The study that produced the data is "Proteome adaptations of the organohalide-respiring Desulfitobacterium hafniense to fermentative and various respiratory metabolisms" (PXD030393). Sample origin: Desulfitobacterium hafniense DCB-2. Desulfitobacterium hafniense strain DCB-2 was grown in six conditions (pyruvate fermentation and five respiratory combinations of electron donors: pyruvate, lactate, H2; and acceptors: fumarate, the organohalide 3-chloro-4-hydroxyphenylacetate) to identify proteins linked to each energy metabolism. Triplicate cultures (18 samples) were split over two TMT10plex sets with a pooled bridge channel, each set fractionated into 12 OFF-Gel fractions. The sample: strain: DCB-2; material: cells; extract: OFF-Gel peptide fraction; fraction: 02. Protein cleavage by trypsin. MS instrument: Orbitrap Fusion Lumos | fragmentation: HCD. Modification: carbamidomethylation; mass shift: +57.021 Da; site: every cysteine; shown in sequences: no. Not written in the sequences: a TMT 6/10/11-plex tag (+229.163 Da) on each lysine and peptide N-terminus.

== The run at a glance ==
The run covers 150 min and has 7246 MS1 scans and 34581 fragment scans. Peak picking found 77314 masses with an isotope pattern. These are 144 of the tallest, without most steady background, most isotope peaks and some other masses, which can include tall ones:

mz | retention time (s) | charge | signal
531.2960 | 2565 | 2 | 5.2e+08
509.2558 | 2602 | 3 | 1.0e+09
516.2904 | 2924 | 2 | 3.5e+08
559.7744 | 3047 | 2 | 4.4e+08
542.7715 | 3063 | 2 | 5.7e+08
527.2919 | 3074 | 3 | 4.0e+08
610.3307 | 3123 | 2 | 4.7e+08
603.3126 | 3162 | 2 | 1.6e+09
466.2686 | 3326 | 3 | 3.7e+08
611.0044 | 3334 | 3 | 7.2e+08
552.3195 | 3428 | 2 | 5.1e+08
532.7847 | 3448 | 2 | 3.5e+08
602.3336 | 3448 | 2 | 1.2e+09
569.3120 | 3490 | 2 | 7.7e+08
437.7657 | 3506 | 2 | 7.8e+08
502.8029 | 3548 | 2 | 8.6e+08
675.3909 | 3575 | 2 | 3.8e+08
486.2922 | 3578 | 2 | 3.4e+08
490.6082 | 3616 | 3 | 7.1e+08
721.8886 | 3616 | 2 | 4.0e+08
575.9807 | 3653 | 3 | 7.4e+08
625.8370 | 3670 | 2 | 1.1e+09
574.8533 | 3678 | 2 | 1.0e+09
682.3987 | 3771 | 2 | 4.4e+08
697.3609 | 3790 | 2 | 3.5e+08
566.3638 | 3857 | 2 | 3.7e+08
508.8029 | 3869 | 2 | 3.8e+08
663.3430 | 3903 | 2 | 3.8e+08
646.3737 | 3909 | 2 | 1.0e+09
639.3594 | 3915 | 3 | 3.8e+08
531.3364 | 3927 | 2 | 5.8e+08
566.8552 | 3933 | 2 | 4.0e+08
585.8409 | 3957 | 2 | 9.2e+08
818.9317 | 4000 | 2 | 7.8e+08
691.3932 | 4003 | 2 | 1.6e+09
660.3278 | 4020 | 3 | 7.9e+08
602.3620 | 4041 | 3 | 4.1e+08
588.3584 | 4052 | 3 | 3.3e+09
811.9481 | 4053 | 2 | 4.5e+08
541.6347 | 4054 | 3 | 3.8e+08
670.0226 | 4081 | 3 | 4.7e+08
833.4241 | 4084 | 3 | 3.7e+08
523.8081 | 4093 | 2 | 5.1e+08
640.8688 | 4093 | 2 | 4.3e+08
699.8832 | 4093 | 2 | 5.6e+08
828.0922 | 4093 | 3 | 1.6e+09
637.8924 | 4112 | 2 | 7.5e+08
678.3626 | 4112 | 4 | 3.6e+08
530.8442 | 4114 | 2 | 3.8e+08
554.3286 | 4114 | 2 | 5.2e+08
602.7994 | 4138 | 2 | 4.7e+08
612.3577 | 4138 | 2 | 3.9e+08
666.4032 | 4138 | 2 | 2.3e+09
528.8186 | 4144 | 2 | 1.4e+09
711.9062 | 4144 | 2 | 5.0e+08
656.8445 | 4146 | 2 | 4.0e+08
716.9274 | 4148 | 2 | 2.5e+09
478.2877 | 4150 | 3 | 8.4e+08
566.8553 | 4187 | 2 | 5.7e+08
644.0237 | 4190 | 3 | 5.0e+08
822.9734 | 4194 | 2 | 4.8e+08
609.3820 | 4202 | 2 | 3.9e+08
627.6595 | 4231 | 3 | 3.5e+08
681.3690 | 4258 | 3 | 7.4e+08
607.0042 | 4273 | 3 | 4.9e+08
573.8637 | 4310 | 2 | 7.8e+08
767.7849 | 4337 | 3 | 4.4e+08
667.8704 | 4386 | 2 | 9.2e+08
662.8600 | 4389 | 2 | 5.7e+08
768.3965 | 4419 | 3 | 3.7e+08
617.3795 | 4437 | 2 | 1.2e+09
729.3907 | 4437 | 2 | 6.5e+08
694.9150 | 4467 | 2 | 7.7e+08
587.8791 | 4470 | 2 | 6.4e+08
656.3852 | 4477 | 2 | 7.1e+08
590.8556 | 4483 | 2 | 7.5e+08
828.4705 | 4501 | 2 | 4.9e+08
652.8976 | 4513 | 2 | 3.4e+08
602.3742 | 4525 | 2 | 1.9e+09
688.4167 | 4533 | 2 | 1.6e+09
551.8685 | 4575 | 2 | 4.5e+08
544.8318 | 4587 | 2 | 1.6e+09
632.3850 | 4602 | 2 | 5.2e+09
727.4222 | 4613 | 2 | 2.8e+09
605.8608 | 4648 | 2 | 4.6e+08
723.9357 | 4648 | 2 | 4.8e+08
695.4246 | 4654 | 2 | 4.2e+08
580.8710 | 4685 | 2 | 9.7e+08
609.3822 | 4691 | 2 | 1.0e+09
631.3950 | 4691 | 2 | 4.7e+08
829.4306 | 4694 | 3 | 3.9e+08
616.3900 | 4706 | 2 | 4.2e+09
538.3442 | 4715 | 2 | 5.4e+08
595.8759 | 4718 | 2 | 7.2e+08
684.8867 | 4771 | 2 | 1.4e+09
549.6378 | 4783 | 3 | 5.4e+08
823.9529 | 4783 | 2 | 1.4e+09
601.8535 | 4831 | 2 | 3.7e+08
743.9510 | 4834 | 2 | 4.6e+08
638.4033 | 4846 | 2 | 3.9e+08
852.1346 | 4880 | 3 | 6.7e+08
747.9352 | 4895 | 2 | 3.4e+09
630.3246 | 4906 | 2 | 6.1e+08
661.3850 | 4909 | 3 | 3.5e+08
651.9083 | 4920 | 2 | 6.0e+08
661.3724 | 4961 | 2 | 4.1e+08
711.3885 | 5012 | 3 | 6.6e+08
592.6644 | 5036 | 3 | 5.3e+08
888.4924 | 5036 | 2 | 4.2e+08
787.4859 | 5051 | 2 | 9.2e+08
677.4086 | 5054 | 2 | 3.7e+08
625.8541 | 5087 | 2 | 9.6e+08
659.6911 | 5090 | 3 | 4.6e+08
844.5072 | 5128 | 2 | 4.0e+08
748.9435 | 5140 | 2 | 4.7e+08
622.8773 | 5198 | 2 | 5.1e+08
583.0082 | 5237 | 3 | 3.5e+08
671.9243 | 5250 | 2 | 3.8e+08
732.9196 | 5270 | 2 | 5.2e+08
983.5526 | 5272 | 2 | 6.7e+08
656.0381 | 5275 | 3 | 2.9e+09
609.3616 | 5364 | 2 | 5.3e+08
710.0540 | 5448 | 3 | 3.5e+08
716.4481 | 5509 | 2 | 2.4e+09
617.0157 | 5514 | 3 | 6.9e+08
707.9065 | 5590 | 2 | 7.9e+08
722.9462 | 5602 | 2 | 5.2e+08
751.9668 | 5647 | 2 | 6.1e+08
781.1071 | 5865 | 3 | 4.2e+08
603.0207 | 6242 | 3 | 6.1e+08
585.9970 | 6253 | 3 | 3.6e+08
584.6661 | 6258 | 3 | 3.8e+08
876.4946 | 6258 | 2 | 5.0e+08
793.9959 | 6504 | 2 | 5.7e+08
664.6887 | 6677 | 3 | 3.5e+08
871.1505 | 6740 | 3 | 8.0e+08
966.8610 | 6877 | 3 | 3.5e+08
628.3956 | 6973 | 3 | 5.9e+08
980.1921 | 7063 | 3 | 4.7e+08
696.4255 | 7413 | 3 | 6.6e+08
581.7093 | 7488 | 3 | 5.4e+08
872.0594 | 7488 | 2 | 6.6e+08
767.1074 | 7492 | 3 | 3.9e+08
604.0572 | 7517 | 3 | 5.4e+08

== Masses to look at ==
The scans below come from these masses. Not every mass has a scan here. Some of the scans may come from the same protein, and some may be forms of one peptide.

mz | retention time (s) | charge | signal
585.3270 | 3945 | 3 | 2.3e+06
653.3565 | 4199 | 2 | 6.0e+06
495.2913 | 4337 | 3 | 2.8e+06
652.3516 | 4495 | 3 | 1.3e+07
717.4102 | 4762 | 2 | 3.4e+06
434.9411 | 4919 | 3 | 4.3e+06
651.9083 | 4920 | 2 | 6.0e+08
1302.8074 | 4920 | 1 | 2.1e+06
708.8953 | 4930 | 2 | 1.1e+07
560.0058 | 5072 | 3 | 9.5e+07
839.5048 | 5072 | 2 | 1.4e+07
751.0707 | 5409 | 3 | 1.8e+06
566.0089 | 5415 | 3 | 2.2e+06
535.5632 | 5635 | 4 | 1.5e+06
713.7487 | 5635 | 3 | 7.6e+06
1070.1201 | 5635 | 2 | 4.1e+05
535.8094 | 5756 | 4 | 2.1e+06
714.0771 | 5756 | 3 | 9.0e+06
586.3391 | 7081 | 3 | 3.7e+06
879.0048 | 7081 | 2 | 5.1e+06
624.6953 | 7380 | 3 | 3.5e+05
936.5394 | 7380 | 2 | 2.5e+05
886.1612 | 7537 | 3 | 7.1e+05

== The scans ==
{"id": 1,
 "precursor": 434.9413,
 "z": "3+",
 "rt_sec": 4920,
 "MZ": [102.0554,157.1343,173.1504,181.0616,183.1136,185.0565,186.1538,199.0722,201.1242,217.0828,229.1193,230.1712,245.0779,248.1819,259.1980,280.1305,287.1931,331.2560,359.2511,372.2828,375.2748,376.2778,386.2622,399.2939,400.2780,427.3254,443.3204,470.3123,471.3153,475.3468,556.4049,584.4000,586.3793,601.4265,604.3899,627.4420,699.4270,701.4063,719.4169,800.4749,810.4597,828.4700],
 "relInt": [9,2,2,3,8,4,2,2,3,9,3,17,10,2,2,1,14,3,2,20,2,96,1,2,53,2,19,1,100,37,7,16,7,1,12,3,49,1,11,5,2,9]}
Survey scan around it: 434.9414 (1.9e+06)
First choice: GLAIDEVK (99%)
Protein: CO-methylating acetyl-CoA synthase (Dhaf_2797, B8FXA2)
Annotation:
102.0554,imm. E
201.1242,internal-ID-CO
217.0828,internal-DE-CO
229.1193,internal-ID
230.1712,whole tag
245.0779,internal-DE
259.1980,a1
287.1931,b1
359.2511,y1-NH3
372.2828,a2
376.2778,y1
400.2780,b2
443.3204,a3
471.3153,b3
475.3468,y2
556.4049,a4
584.4000,b4
586.3793,y3-H2O
604.3899,y3
699.4270,b5
701.4063,y4-H2O
719.4169,y4
800.4749,a6
810.4597,b6-H2O
828.4700,b6

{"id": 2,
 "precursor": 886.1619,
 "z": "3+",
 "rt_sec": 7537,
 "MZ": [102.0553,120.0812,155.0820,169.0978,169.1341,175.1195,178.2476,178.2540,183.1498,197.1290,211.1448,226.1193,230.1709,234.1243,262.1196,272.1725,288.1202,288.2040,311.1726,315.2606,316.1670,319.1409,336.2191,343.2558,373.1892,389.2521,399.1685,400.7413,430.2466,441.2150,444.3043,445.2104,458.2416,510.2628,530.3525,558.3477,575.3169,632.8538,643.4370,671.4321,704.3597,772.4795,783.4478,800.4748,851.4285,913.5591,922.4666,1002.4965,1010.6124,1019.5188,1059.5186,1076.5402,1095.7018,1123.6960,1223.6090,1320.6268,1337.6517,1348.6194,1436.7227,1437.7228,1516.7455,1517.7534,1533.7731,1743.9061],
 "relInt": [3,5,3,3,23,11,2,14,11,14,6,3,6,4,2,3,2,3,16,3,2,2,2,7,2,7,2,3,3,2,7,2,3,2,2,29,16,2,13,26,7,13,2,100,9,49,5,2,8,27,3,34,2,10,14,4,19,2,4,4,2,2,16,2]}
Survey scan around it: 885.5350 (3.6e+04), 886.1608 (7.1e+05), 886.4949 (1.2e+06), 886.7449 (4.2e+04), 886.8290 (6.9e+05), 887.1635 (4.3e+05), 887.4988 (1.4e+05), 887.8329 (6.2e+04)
First choice: LTNIEIPIPVNFGPAFEGETIR (99%)
Protein: CO-methylating acetyl-CoA synthase (Dhaf_2797, B8FXA2)
Annotation:
102.0553,imm. E
120.0812,imm. F
155.0820,internal-GP
169.0978,internal-PA
169.1341,internal-PV-CO
175.1195,y1
183.1498,internal-IP-CO
197.1290,internal-PV
211.1448,internal-IP
226.1193,internal-GPA
230.1709,whole tag
234.1243,internal-NF-CO
262.1196,internal-NF
288.1202,internal-GET
288.2040,y2
311.1726,internal-PVN
315.2606,a1
316.1670,internal-PAF
319.1409,internal-NFG
343.2558,b1
373.1892,internal-FGPA
389.2521,y3
444.3043,b2
445.2104,internal-PAFE
458.2416,internal-PVNF
510.2628,y9++
530.3525,a3
558.3477,b3
575.3169,y5
643.4370,a4
671.4321,b4
704.3597,y6
772.4795,a5
783.4478,b5-NH3
800.4748,b5
851.4285,y7
913.5591,b6
922.4666,y8
1002.4965,y9-NH3
1010.6124,b7
1019.5188,y9
1059.5186,y10-NH3
1076.5402,y10
1095.7018,a8
1123.6960,b8
1223.6090,y11
1320.6268,y12-NH3
1337.6517,y12
1436.7227,y13
1437.7228,y13 M+1
1516.7455,y14-NH3
1517.7534,y14-NH3 M+1
1533.7731,y14
1743.9061,y16

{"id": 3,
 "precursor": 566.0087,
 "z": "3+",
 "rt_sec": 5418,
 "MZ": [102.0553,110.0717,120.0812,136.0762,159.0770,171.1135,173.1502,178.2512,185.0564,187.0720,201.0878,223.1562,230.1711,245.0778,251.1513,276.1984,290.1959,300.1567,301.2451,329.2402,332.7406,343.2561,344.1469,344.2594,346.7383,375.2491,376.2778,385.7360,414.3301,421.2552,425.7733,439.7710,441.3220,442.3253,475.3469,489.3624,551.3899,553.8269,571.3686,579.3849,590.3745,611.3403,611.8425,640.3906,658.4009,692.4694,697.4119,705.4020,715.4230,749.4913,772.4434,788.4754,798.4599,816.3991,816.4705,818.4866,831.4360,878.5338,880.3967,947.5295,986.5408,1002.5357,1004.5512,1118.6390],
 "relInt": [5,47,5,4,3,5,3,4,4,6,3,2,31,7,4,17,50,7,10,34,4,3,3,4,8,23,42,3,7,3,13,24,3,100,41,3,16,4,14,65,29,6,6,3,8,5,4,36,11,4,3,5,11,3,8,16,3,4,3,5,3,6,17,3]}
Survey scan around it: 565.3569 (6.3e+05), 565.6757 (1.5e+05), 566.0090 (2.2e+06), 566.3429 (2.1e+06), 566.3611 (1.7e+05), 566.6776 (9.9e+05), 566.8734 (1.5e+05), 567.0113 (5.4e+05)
First choice: VLHLGELDDVK (99%)
Protein: CO-methylating acetyl-CoA synthase (Dhaf_2797, B8FXA2)
Annotation:
102.0553,imm. E
110.0717,imm. H
159.0770,internal-GE-CO
171.1135,internal-LG
187.0720,internal-GE
223.1562,internal-LH-CO
230.1711,whole tag
251.1513,internal-LH
290.1959,b3++
300.1567,internal-LGE
301.2451,a1
329.2402,b1
344.1469,internal-LDD
346.7383,b4++
375.2491,b5++
376.2778,y1
414.3301,a2
421.2552,internal-LHLG
439.7710,b6++
442.3253,b2
475.3469,y2
551.3899,a3
553.8269,b8++
579.3849,b3
590.3745,y3
611.3403,b9++
611.8425,b9++ M+1
692.4694,b4
705.4020,y4
749.4913,b5
818.4866,y5
878.5338,b6
947.5295,y6
986.5408,y7-H2O
1004.5512,y7

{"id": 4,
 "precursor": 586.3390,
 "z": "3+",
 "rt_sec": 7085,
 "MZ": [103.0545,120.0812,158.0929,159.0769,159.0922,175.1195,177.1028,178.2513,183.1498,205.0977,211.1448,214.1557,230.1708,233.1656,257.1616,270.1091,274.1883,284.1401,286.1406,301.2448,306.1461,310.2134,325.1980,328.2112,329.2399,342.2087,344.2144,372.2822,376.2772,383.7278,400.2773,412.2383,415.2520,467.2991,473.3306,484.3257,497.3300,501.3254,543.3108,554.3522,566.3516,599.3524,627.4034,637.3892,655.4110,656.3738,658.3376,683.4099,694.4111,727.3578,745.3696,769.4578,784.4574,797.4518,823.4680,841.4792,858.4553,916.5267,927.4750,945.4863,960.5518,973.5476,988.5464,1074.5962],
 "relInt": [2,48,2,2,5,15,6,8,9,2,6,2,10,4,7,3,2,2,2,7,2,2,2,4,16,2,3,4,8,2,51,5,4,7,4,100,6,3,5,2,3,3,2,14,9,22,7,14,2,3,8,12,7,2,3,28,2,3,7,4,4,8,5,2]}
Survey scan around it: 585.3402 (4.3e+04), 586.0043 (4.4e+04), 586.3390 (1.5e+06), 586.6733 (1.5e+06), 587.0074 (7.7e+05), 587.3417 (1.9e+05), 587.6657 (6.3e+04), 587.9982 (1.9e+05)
First choice: VAPWTGFLGDPIVR (99%)
Protein: CO-methylating acetyl-CoA synthase (Dhaf_2797, B8FXA2)
Annotation:
120.0812,imm. F
158.0929,y1-NH3
159.0769,internal-TG
159.0922,imm. W
175.1195,y1
177.1028,internal-GF-CO
183.1498,internal-PI-CO
205.0977,internal-GF
211.1448,internal-PI
230.1708,whole tag
257.1616,y2-NH3
270.1091,internal-GDP
274.1883,y2
284.1401,internal-PW
286.1406,internal-LGD
301.2448,a1
306.1461,internal-TGF
310.2134,internal-PIV
329.2399,b1
372.2822,a2
400.2773,b2
467.2991,y4-NH3
484.3257,y4
497.3300,b3
599.3524,y5
655.4110,a4
656.3738,y6
683.4099,b4
769.4578,y7
784.4574,b5
823.4680,b6-H2O
841.4792,b6
916.5267,y8
960.5518,a7
973.5476,y9
988.5464,b7
1074.5962,y10

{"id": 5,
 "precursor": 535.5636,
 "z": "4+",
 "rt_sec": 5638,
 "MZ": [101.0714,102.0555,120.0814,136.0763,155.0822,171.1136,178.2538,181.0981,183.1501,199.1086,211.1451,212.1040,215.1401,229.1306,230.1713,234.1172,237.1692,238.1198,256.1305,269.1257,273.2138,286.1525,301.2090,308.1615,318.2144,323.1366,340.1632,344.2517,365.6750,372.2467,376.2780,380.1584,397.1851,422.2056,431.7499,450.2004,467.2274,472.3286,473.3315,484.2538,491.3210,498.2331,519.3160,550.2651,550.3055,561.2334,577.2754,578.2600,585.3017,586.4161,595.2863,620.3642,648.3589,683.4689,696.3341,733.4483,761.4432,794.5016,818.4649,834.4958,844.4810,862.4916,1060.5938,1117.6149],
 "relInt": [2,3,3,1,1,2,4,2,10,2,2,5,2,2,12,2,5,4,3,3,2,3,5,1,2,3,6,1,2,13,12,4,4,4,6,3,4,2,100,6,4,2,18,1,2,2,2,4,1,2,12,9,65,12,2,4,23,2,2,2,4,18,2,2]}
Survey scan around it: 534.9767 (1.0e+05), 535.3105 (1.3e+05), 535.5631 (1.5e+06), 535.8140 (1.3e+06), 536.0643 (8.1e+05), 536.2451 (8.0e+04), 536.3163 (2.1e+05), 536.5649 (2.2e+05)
First choice: AAFEITPTGPNQPIPK (99%)
Protein: CO-methylating acetyl-CoA synthase (Dhaf_2797, B8FXA2)
Annotation:
101.0714,imm. Q
102.0555,imm. E
120.0814,imm. F
155.0822,internal-GP
171.1136,internal-TP-CO
181.0981,internal-TP-H2O
183.1501,internal-PI-CO
199.1086,internal-TP
211.1451,internal-PI
212.1040,internal-PN
215.1401,internal-IT
230.1713,whole tag
237.1692,y2++
238.1198,internal-PTG-H2O
256.1305,internal-PTG
269.1257,internal-GPN
273.2138,a1
301.2090,b1
340.1632,internal-PNQ
344.2517,a2
372.2467,b2
376.2780,y1
397.1851,internal-GPNQ
467.2274,internal-PTGPN
473.3315,y2
491.3210,a3
519.3160,b3
550.3055,internal-PNQPI
586.4161,y3
595.2863,internal-PTGPNQ
620.3642,a4
648.3589,b4
683.4689,y4
733.4483,a5
761.4432,b5
794.5016,y5-NH3
834.4958,a6
844.4810,b6-H2O
862.4916,b6
1060.5938,b8
1117.6149,b9

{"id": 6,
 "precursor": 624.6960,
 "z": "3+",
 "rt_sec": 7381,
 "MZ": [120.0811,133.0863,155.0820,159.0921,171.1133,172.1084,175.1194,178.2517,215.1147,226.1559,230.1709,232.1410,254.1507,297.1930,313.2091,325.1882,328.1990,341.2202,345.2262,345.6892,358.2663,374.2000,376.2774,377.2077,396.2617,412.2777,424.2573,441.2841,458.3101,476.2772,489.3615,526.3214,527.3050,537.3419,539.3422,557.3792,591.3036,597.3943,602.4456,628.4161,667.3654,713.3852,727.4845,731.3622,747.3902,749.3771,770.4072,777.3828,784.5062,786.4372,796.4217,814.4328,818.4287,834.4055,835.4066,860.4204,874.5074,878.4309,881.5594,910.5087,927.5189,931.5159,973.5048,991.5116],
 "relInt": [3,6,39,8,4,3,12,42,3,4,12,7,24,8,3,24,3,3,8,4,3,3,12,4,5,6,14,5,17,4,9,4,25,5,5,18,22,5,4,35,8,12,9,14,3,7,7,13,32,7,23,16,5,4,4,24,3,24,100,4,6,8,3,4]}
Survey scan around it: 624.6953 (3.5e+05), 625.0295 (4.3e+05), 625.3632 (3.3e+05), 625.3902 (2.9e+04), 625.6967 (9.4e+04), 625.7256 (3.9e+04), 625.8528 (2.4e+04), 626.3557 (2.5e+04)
First choice: M(+15.99)VDWTIPGVAVILGR (99%)
Protein: CO-methylating acetyl-CoA synthase (Dhaf_2797, B8FXA2)
Annotation:
155.0820,internal-PG
159.0921,imm. W
171.1133,internal-VA
175.1194,y1
215.1147,y2-NH3
230.1709,whole tag
232.1410,y2
254.1507,internal-PGV
325.1882,internal-PGVA
328.1990,y3-NH3
345.2262,y3
377.2077,b1
412.2777,b2-CH4SO
424.2573,internal-PGVAV
441.2841,y9++
458.3101,y4
476.2772,b2
527.3050,b3-CH4SO
537.3419,internal-PGVAVI
539.3422,y11-H2O++
557.3792,y5
591.3036,b3
628.4161,y6
713.3852,b4-CH4SO
727.4845,y7
777.3828,b4
784.5062,y8
814.4328,b5-CH4SO
860.4204,b5-H2O
878.4309,b5
881.5594,y9
927.5189,b6-CH4SO
973.5048,b6-H2O
991.5116,b6

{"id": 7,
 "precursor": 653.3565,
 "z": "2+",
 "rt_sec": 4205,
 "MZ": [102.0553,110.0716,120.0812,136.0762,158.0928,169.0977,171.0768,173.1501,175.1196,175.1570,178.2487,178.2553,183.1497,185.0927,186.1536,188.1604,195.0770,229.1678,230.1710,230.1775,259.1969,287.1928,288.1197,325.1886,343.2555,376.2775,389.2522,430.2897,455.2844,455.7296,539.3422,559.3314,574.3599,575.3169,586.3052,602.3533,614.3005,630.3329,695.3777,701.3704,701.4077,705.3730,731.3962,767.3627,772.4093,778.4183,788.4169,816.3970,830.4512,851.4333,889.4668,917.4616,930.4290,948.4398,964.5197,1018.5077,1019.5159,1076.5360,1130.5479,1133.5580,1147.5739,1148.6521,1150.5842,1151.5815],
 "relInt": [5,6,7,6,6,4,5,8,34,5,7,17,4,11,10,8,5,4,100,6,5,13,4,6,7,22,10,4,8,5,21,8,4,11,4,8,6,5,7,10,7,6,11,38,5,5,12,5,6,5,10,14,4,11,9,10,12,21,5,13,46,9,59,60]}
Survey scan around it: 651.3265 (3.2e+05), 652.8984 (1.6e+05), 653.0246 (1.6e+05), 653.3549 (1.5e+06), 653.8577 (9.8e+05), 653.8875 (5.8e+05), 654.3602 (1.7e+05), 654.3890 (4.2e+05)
Against scan 2, this peptide measures about 1350.77 Da lighter. Shared peaks include that scan's y1, y3, y5, y7 and y9.
First choice: GPAFEGETIR (99%)
Protein: CO-methylating acetyl-CoA synthase (Dhaf_2797, B8FXA2)
Annotation:
102.0553,imm. E
120.0812,imm. F
158.0928,y1-NH3
175.1196,y1
230.1710,whole tag
259.1969,a1
287.1928,b1
288.1197,internal-GET
389.2522,y3
455.2844,b3
574.3599,a4
575.3169,y5
602.3533,b4
731.3962,b5
788.4169,b6
851.4333,y7
889.4668,a7
917.4616,b7
1018.5077,b8
1019.5159,y9

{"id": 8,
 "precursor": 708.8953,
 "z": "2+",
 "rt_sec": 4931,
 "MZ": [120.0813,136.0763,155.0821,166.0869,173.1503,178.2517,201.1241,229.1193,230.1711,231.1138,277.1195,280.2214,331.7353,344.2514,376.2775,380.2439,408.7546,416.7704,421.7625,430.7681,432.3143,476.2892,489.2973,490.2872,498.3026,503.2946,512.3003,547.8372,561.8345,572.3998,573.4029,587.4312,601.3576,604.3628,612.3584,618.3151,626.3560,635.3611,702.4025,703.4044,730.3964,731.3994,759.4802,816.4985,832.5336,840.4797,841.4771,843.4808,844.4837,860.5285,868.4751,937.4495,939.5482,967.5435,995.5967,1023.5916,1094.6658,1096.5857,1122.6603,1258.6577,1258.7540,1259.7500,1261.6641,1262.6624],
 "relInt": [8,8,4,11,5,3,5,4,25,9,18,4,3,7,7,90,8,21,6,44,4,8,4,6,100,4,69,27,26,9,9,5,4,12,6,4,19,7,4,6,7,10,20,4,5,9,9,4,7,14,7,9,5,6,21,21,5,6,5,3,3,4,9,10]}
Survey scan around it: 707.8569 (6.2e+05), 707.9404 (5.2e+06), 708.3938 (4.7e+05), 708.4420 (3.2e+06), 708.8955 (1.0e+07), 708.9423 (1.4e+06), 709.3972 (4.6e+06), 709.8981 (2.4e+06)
First choice: KGDTYVEF (98%)
Protein: CO-methylating acetyl-CoA synthase (Dhaf_2797, B8FXA2)
Annotation:
120.0813,imm. F
136.0763,imm. Y
166.0869,y1
230.1711,whole tag
277.1195,y2-H2O
421.7625,b4-H2O++
430.7681,b4++
503.2946,b5-H2O++
512.3003,b5++
561.8345,b6++
587.4312,b1
626.3560,b7++
759.4802,b3
832.5336,a4
860.5285,b4
995.5967,a5
1023.5916,b5
1094.6658,a6
1122.6603,b6

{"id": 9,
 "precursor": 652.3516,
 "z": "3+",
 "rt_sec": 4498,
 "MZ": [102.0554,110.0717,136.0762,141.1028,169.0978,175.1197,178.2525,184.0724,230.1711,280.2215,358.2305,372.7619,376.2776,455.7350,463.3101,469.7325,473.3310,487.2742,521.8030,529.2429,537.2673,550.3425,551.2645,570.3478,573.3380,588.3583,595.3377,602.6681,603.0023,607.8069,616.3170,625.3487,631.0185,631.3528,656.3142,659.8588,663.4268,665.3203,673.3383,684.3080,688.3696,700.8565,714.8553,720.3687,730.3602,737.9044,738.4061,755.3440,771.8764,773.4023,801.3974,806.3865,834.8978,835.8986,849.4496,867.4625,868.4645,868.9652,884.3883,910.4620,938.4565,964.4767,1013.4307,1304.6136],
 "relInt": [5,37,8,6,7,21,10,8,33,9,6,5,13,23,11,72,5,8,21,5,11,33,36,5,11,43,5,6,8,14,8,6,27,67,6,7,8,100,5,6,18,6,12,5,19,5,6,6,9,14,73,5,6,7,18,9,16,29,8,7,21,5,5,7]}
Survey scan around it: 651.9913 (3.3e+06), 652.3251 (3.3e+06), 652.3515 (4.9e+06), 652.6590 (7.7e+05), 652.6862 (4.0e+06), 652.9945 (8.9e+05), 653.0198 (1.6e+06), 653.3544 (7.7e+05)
First choice: KM(+15.99)QEDFEGVLER (90%)
Protein: CO-methylating acetyl-CoA synthase (Dhaf_2797, B8FXA2)
Annotation:
102.0554,imm. E
175.1197,y1
230.1711,whole tag
573.3380,y5
631.0185,precursor-CH4SO+++
720.3687,b8++
849.4496,y7
964.4767,y8
1304.6136,y11-CH4SO

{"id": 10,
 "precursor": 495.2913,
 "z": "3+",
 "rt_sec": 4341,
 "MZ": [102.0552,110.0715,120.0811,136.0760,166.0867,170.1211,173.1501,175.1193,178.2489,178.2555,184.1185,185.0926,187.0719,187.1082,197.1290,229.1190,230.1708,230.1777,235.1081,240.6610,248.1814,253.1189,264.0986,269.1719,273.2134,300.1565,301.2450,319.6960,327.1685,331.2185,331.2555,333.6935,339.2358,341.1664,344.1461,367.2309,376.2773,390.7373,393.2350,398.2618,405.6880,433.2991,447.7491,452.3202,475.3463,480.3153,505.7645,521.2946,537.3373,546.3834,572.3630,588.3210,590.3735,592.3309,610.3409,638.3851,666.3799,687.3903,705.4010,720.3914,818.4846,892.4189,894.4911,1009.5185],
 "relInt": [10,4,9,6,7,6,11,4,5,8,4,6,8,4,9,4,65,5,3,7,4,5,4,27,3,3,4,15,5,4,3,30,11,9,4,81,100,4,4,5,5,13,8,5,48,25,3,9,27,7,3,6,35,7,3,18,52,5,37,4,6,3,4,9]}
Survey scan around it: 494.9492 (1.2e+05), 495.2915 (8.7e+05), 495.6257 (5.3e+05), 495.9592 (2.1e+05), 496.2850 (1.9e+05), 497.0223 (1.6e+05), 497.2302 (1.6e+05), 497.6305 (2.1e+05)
Against scan 3, the neutral mass is about 212.15 Da lighter. The peaks in common include scan 3's y1, y2, y3, y4 and y5. Moved by the same mass, divided by the ion's charge: that scan's b3 to 367.2309 (b1 here), b3++ to 184.1185 (b1++ here), b4 to 480.3153 (b2 here), b4++ to 240.6610 (b2++ here), b5 to 537.3373 (b3 here).
First choice: HLGELDDVK (99%)
Protein: CO-methylating acetyl-CoA synthase (Dhaf_2797, B8FXA2)
Annotation:
102.0552,imm. E
110.0715,imm. H
184.1185,b1++
187.0719,internal-GE
229.1190,internal-LD
230.1708,whole tag
240.6610,b2++
269.1719,b3++
300.1565,internal-LGE
333.6935,b4++
339.2358,a1
344.1461,internal-LDD
367.2309,b1
376.2773,y1
447.7491,b6++
452.3202,a2
475.3463,y2
480.3153,b2
537.3373,b3
572.3630,y3-H2O
590.3735,y3
638.3851,a4
666.3799,b4
687.3903,y4-H2O
705.4010,y4
818.4846,y5
894.4911,b6
1009.5185,b7

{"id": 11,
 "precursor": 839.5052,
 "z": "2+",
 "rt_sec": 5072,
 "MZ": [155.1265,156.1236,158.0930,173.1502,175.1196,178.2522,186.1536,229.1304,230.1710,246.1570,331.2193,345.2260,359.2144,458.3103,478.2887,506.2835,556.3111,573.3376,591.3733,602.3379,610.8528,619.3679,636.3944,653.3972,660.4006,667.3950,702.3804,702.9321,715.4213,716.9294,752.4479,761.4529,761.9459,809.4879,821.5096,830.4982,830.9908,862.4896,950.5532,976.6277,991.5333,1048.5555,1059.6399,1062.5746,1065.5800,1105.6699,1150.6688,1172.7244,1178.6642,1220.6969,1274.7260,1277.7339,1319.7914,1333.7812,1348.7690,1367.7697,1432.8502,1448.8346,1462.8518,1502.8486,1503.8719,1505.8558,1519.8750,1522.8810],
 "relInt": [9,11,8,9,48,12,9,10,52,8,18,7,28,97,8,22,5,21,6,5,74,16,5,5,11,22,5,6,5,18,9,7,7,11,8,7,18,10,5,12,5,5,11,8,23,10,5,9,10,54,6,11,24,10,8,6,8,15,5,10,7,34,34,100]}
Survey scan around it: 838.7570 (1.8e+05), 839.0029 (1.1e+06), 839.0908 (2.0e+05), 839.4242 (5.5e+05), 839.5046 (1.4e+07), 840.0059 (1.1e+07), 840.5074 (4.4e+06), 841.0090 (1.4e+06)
First choice: EFLKEDLVAR (99%)
Protein: CO-methylating acetyl-CoA synthase (Dhaf_2797, B8FXA2)
Annotation:
158.0930,y1-NH3
175.1196,y1
229.1304,y2-NH3
230.1710,whole tag
246.1570,y2
331.2193,a1
345.2260,y3
359.2144,b1
458.3103,y4
478.2887,a2
506.2835,b2
556.3111,y5-NH3
573.3376,y5
591.3733,a3
602.3379,b6-NH3++
610.8528,b6++
619.3679,b3
660.4006,y9++
667.3950,b7++
702.3804,y6
715.4213,internal-LKED
716.9294,b8++
752.4479,b9++
830.4982,precursor-H2O++
830.9908,precursor-NH3++
976.6277,b4
1059.6399,y7
1105.6699,b5
1172.7244,y8
1220.6969,b6
1319.7914,y9
1333.7812,b7
1432.8502,b8

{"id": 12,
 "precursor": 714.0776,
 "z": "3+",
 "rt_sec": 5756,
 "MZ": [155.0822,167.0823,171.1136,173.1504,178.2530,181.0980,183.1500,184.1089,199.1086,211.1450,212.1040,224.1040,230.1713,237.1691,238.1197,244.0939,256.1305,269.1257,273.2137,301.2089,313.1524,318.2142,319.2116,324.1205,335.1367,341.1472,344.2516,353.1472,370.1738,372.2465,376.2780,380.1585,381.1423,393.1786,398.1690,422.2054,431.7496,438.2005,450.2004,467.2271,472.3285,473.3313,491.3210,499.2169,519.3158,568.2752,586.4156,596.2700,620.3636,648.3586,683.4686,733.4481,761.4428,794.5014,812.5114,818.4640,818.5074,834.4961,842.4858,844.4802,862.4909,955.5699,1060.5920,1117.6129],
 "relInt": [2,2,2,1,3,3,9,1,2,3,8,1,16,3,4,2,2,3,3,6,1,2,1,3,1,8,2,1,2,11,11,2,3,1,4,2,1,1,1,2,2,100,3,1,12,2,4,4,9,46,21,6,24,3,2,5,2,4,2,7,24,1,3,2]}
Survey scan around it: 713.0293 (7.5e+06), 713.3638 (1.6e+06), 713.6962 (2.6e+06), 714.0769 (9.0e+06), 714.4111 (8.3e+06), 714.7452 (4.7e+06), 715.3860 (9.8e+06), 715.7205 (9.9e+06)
Against scan 5, this peptide measures about 0.99 Da heavier. Shared peaks include scan 5's b6, b8, b9, y1, y2, y2++, y3 and y4.
First choice: AAFEITPTGPNQ(+0.98)PIPK (90%); alternatively AAFEITPTGPN(+0.98)QPIPK (10%)
Same sequence; the site is what is uncertain.
Protein: CO-methylating acetyl-CoA synthase (Dhaf_2797, B8FXA2)
Annotation (first sequence):
155.0822,internal-GP
171.1136,internal-TP-CO
181.0980,internal-TP-H2O
183.1500,internal-PI-CO
184.1089,internal-PN-CO
199.1086,internal-TP
211.1450,internal-PI
212.1040,internal-PN
230.1713,whole tag
237.1691,y2++
238.1197,internal-PTG-H2O
244.0939,internal-NQ(+0.98)
256.1305,internal-PTG
269.1257,internal-GPN
273.2137,a1
301.2089,b1
341.1472,internal-PNQ(+0.98)
344.2516,a2
370.1738,internal-TGPN
372.2465,b2
376.2780,y1
398.1690,internal-GPNQ(+0.98)
438.2005,internal-PNQ(+0.98)P
467.2271,internal-PTGPN
473.3313,y2
491.3210,a3
519.3158,b3
586.4156,y3
596.2700,internal-PTGPNQ(+0.98)
620.3636,a4
648.3586,b4
683.4686,y4
733.4481,a5
761.4428,b5
812.5114,y5
834.4961,a6
844.4802,b6-H2O
862.4909,b6
1060.5920,b8
1117.6129,b9

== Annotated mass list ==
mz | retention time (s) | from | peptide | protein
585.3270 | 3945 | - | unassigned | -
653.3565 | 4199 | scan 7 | GPAFEGETIR | CO-methylating acetyl-CoA synthase (B8FXA2)
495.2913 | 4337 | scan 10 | HLGELDDVK | CO-methylating acetyl-CoA synthase (B8FXA2)
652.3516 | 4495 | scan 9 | KM(+15.99)QEDFEGVLER | CO-methylating acetyl-CoA synthase (B8FXA2)
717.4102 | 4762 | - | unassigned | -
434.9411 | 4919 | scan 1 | GLAIDEVK | CO-methylating acetyl-CoA synthase (B8FXA2)
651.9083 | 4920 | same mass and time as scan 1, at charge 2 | GLAIDEVK | CO-methylating acetyl-CoA synthase (B8FXA2)
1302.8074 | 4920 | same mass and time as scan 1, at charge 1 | GLAIDEVK | CO-methylating acetyl-CoA synthase (B8FXA2)
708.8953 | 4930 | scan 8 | KGDTYVEF | CO-methylating acetyl-CoA synthase (B8FXA2)
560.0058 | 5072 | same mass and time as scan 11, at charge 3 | EFLKEDLVAR | CO-methylating acetyl-CoA synthase (B8FXA2)
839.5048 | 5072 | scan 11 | EFLKEDLVAR | CO-methylating acetyl-CoA synthase (B8FXA2)
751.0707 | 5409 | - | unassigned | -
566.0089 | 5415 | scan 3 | VLHLGELDDVK | CO-methylating acetyl-CoA synthase (B8FXA2)
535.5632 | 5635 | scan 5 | AAFEITPTGPNQPIPK | CO-methylating acetyl-CoA synthase (B8FXA2)
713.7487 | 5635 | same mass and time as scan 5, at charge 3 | AAFEITPTGPNQPIPK | CO-methylating acetyl-CoA synthase (B8FXA2)
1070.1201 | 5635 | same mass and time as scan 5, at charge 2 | AAFEITPTGPNQPIPK | CO-methylating acetyl-CoA synthase (B8FXA2)
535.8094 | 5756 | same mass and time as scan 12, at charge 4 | AAFEITPTGPNQ(+0.98)PIPK (site uncertain) | CO-methylating acetyl-CoA synthase (B8FXA2)
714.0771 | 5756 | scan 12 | AAFEITPTGPNQ(+0.98)PIPK (site uncertain) | CO-methylating acetyl-CoA synthase (B8FXA2)
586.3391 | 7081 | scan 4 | VAPWTGFLGDPIVR | CO-methylating acetyl-CoA synthase (B8FXA2)
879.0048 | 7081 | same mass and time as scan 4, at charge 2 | VAPWTGFLGDPIVR | CO-methylating acetyl-CoA synthase (B8FXA2)
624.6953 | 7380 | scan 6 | M(+15.99)VDWTIPGVAVILGR | CO-methylating acetyl-CoA synthase (B8FXA2)
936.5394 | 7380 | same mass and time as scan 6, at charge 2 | M(+15.99)VDWTIPGVAVILGR | CO-methylating acetyl-CoA synthase (B8FXA2)
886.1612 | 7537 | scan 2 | LTNIEIPIPVNFGPAFEGETIR | CO-methylating acetyl-CoA synthase (B8FXA2)

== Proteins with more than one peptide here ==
- Scans 1, 2, 3, 4, 5, 6, 7, 8, 9, 10, 11 and 12: 11 peptides of CO-methylating acetyl-CoA synthase (Dhaf_2797, B8FXA2). These scans cover residues 126-139, 145-159, 249-259, 310-339, 391-402, 535-558 and 673-682 of its 726 residues.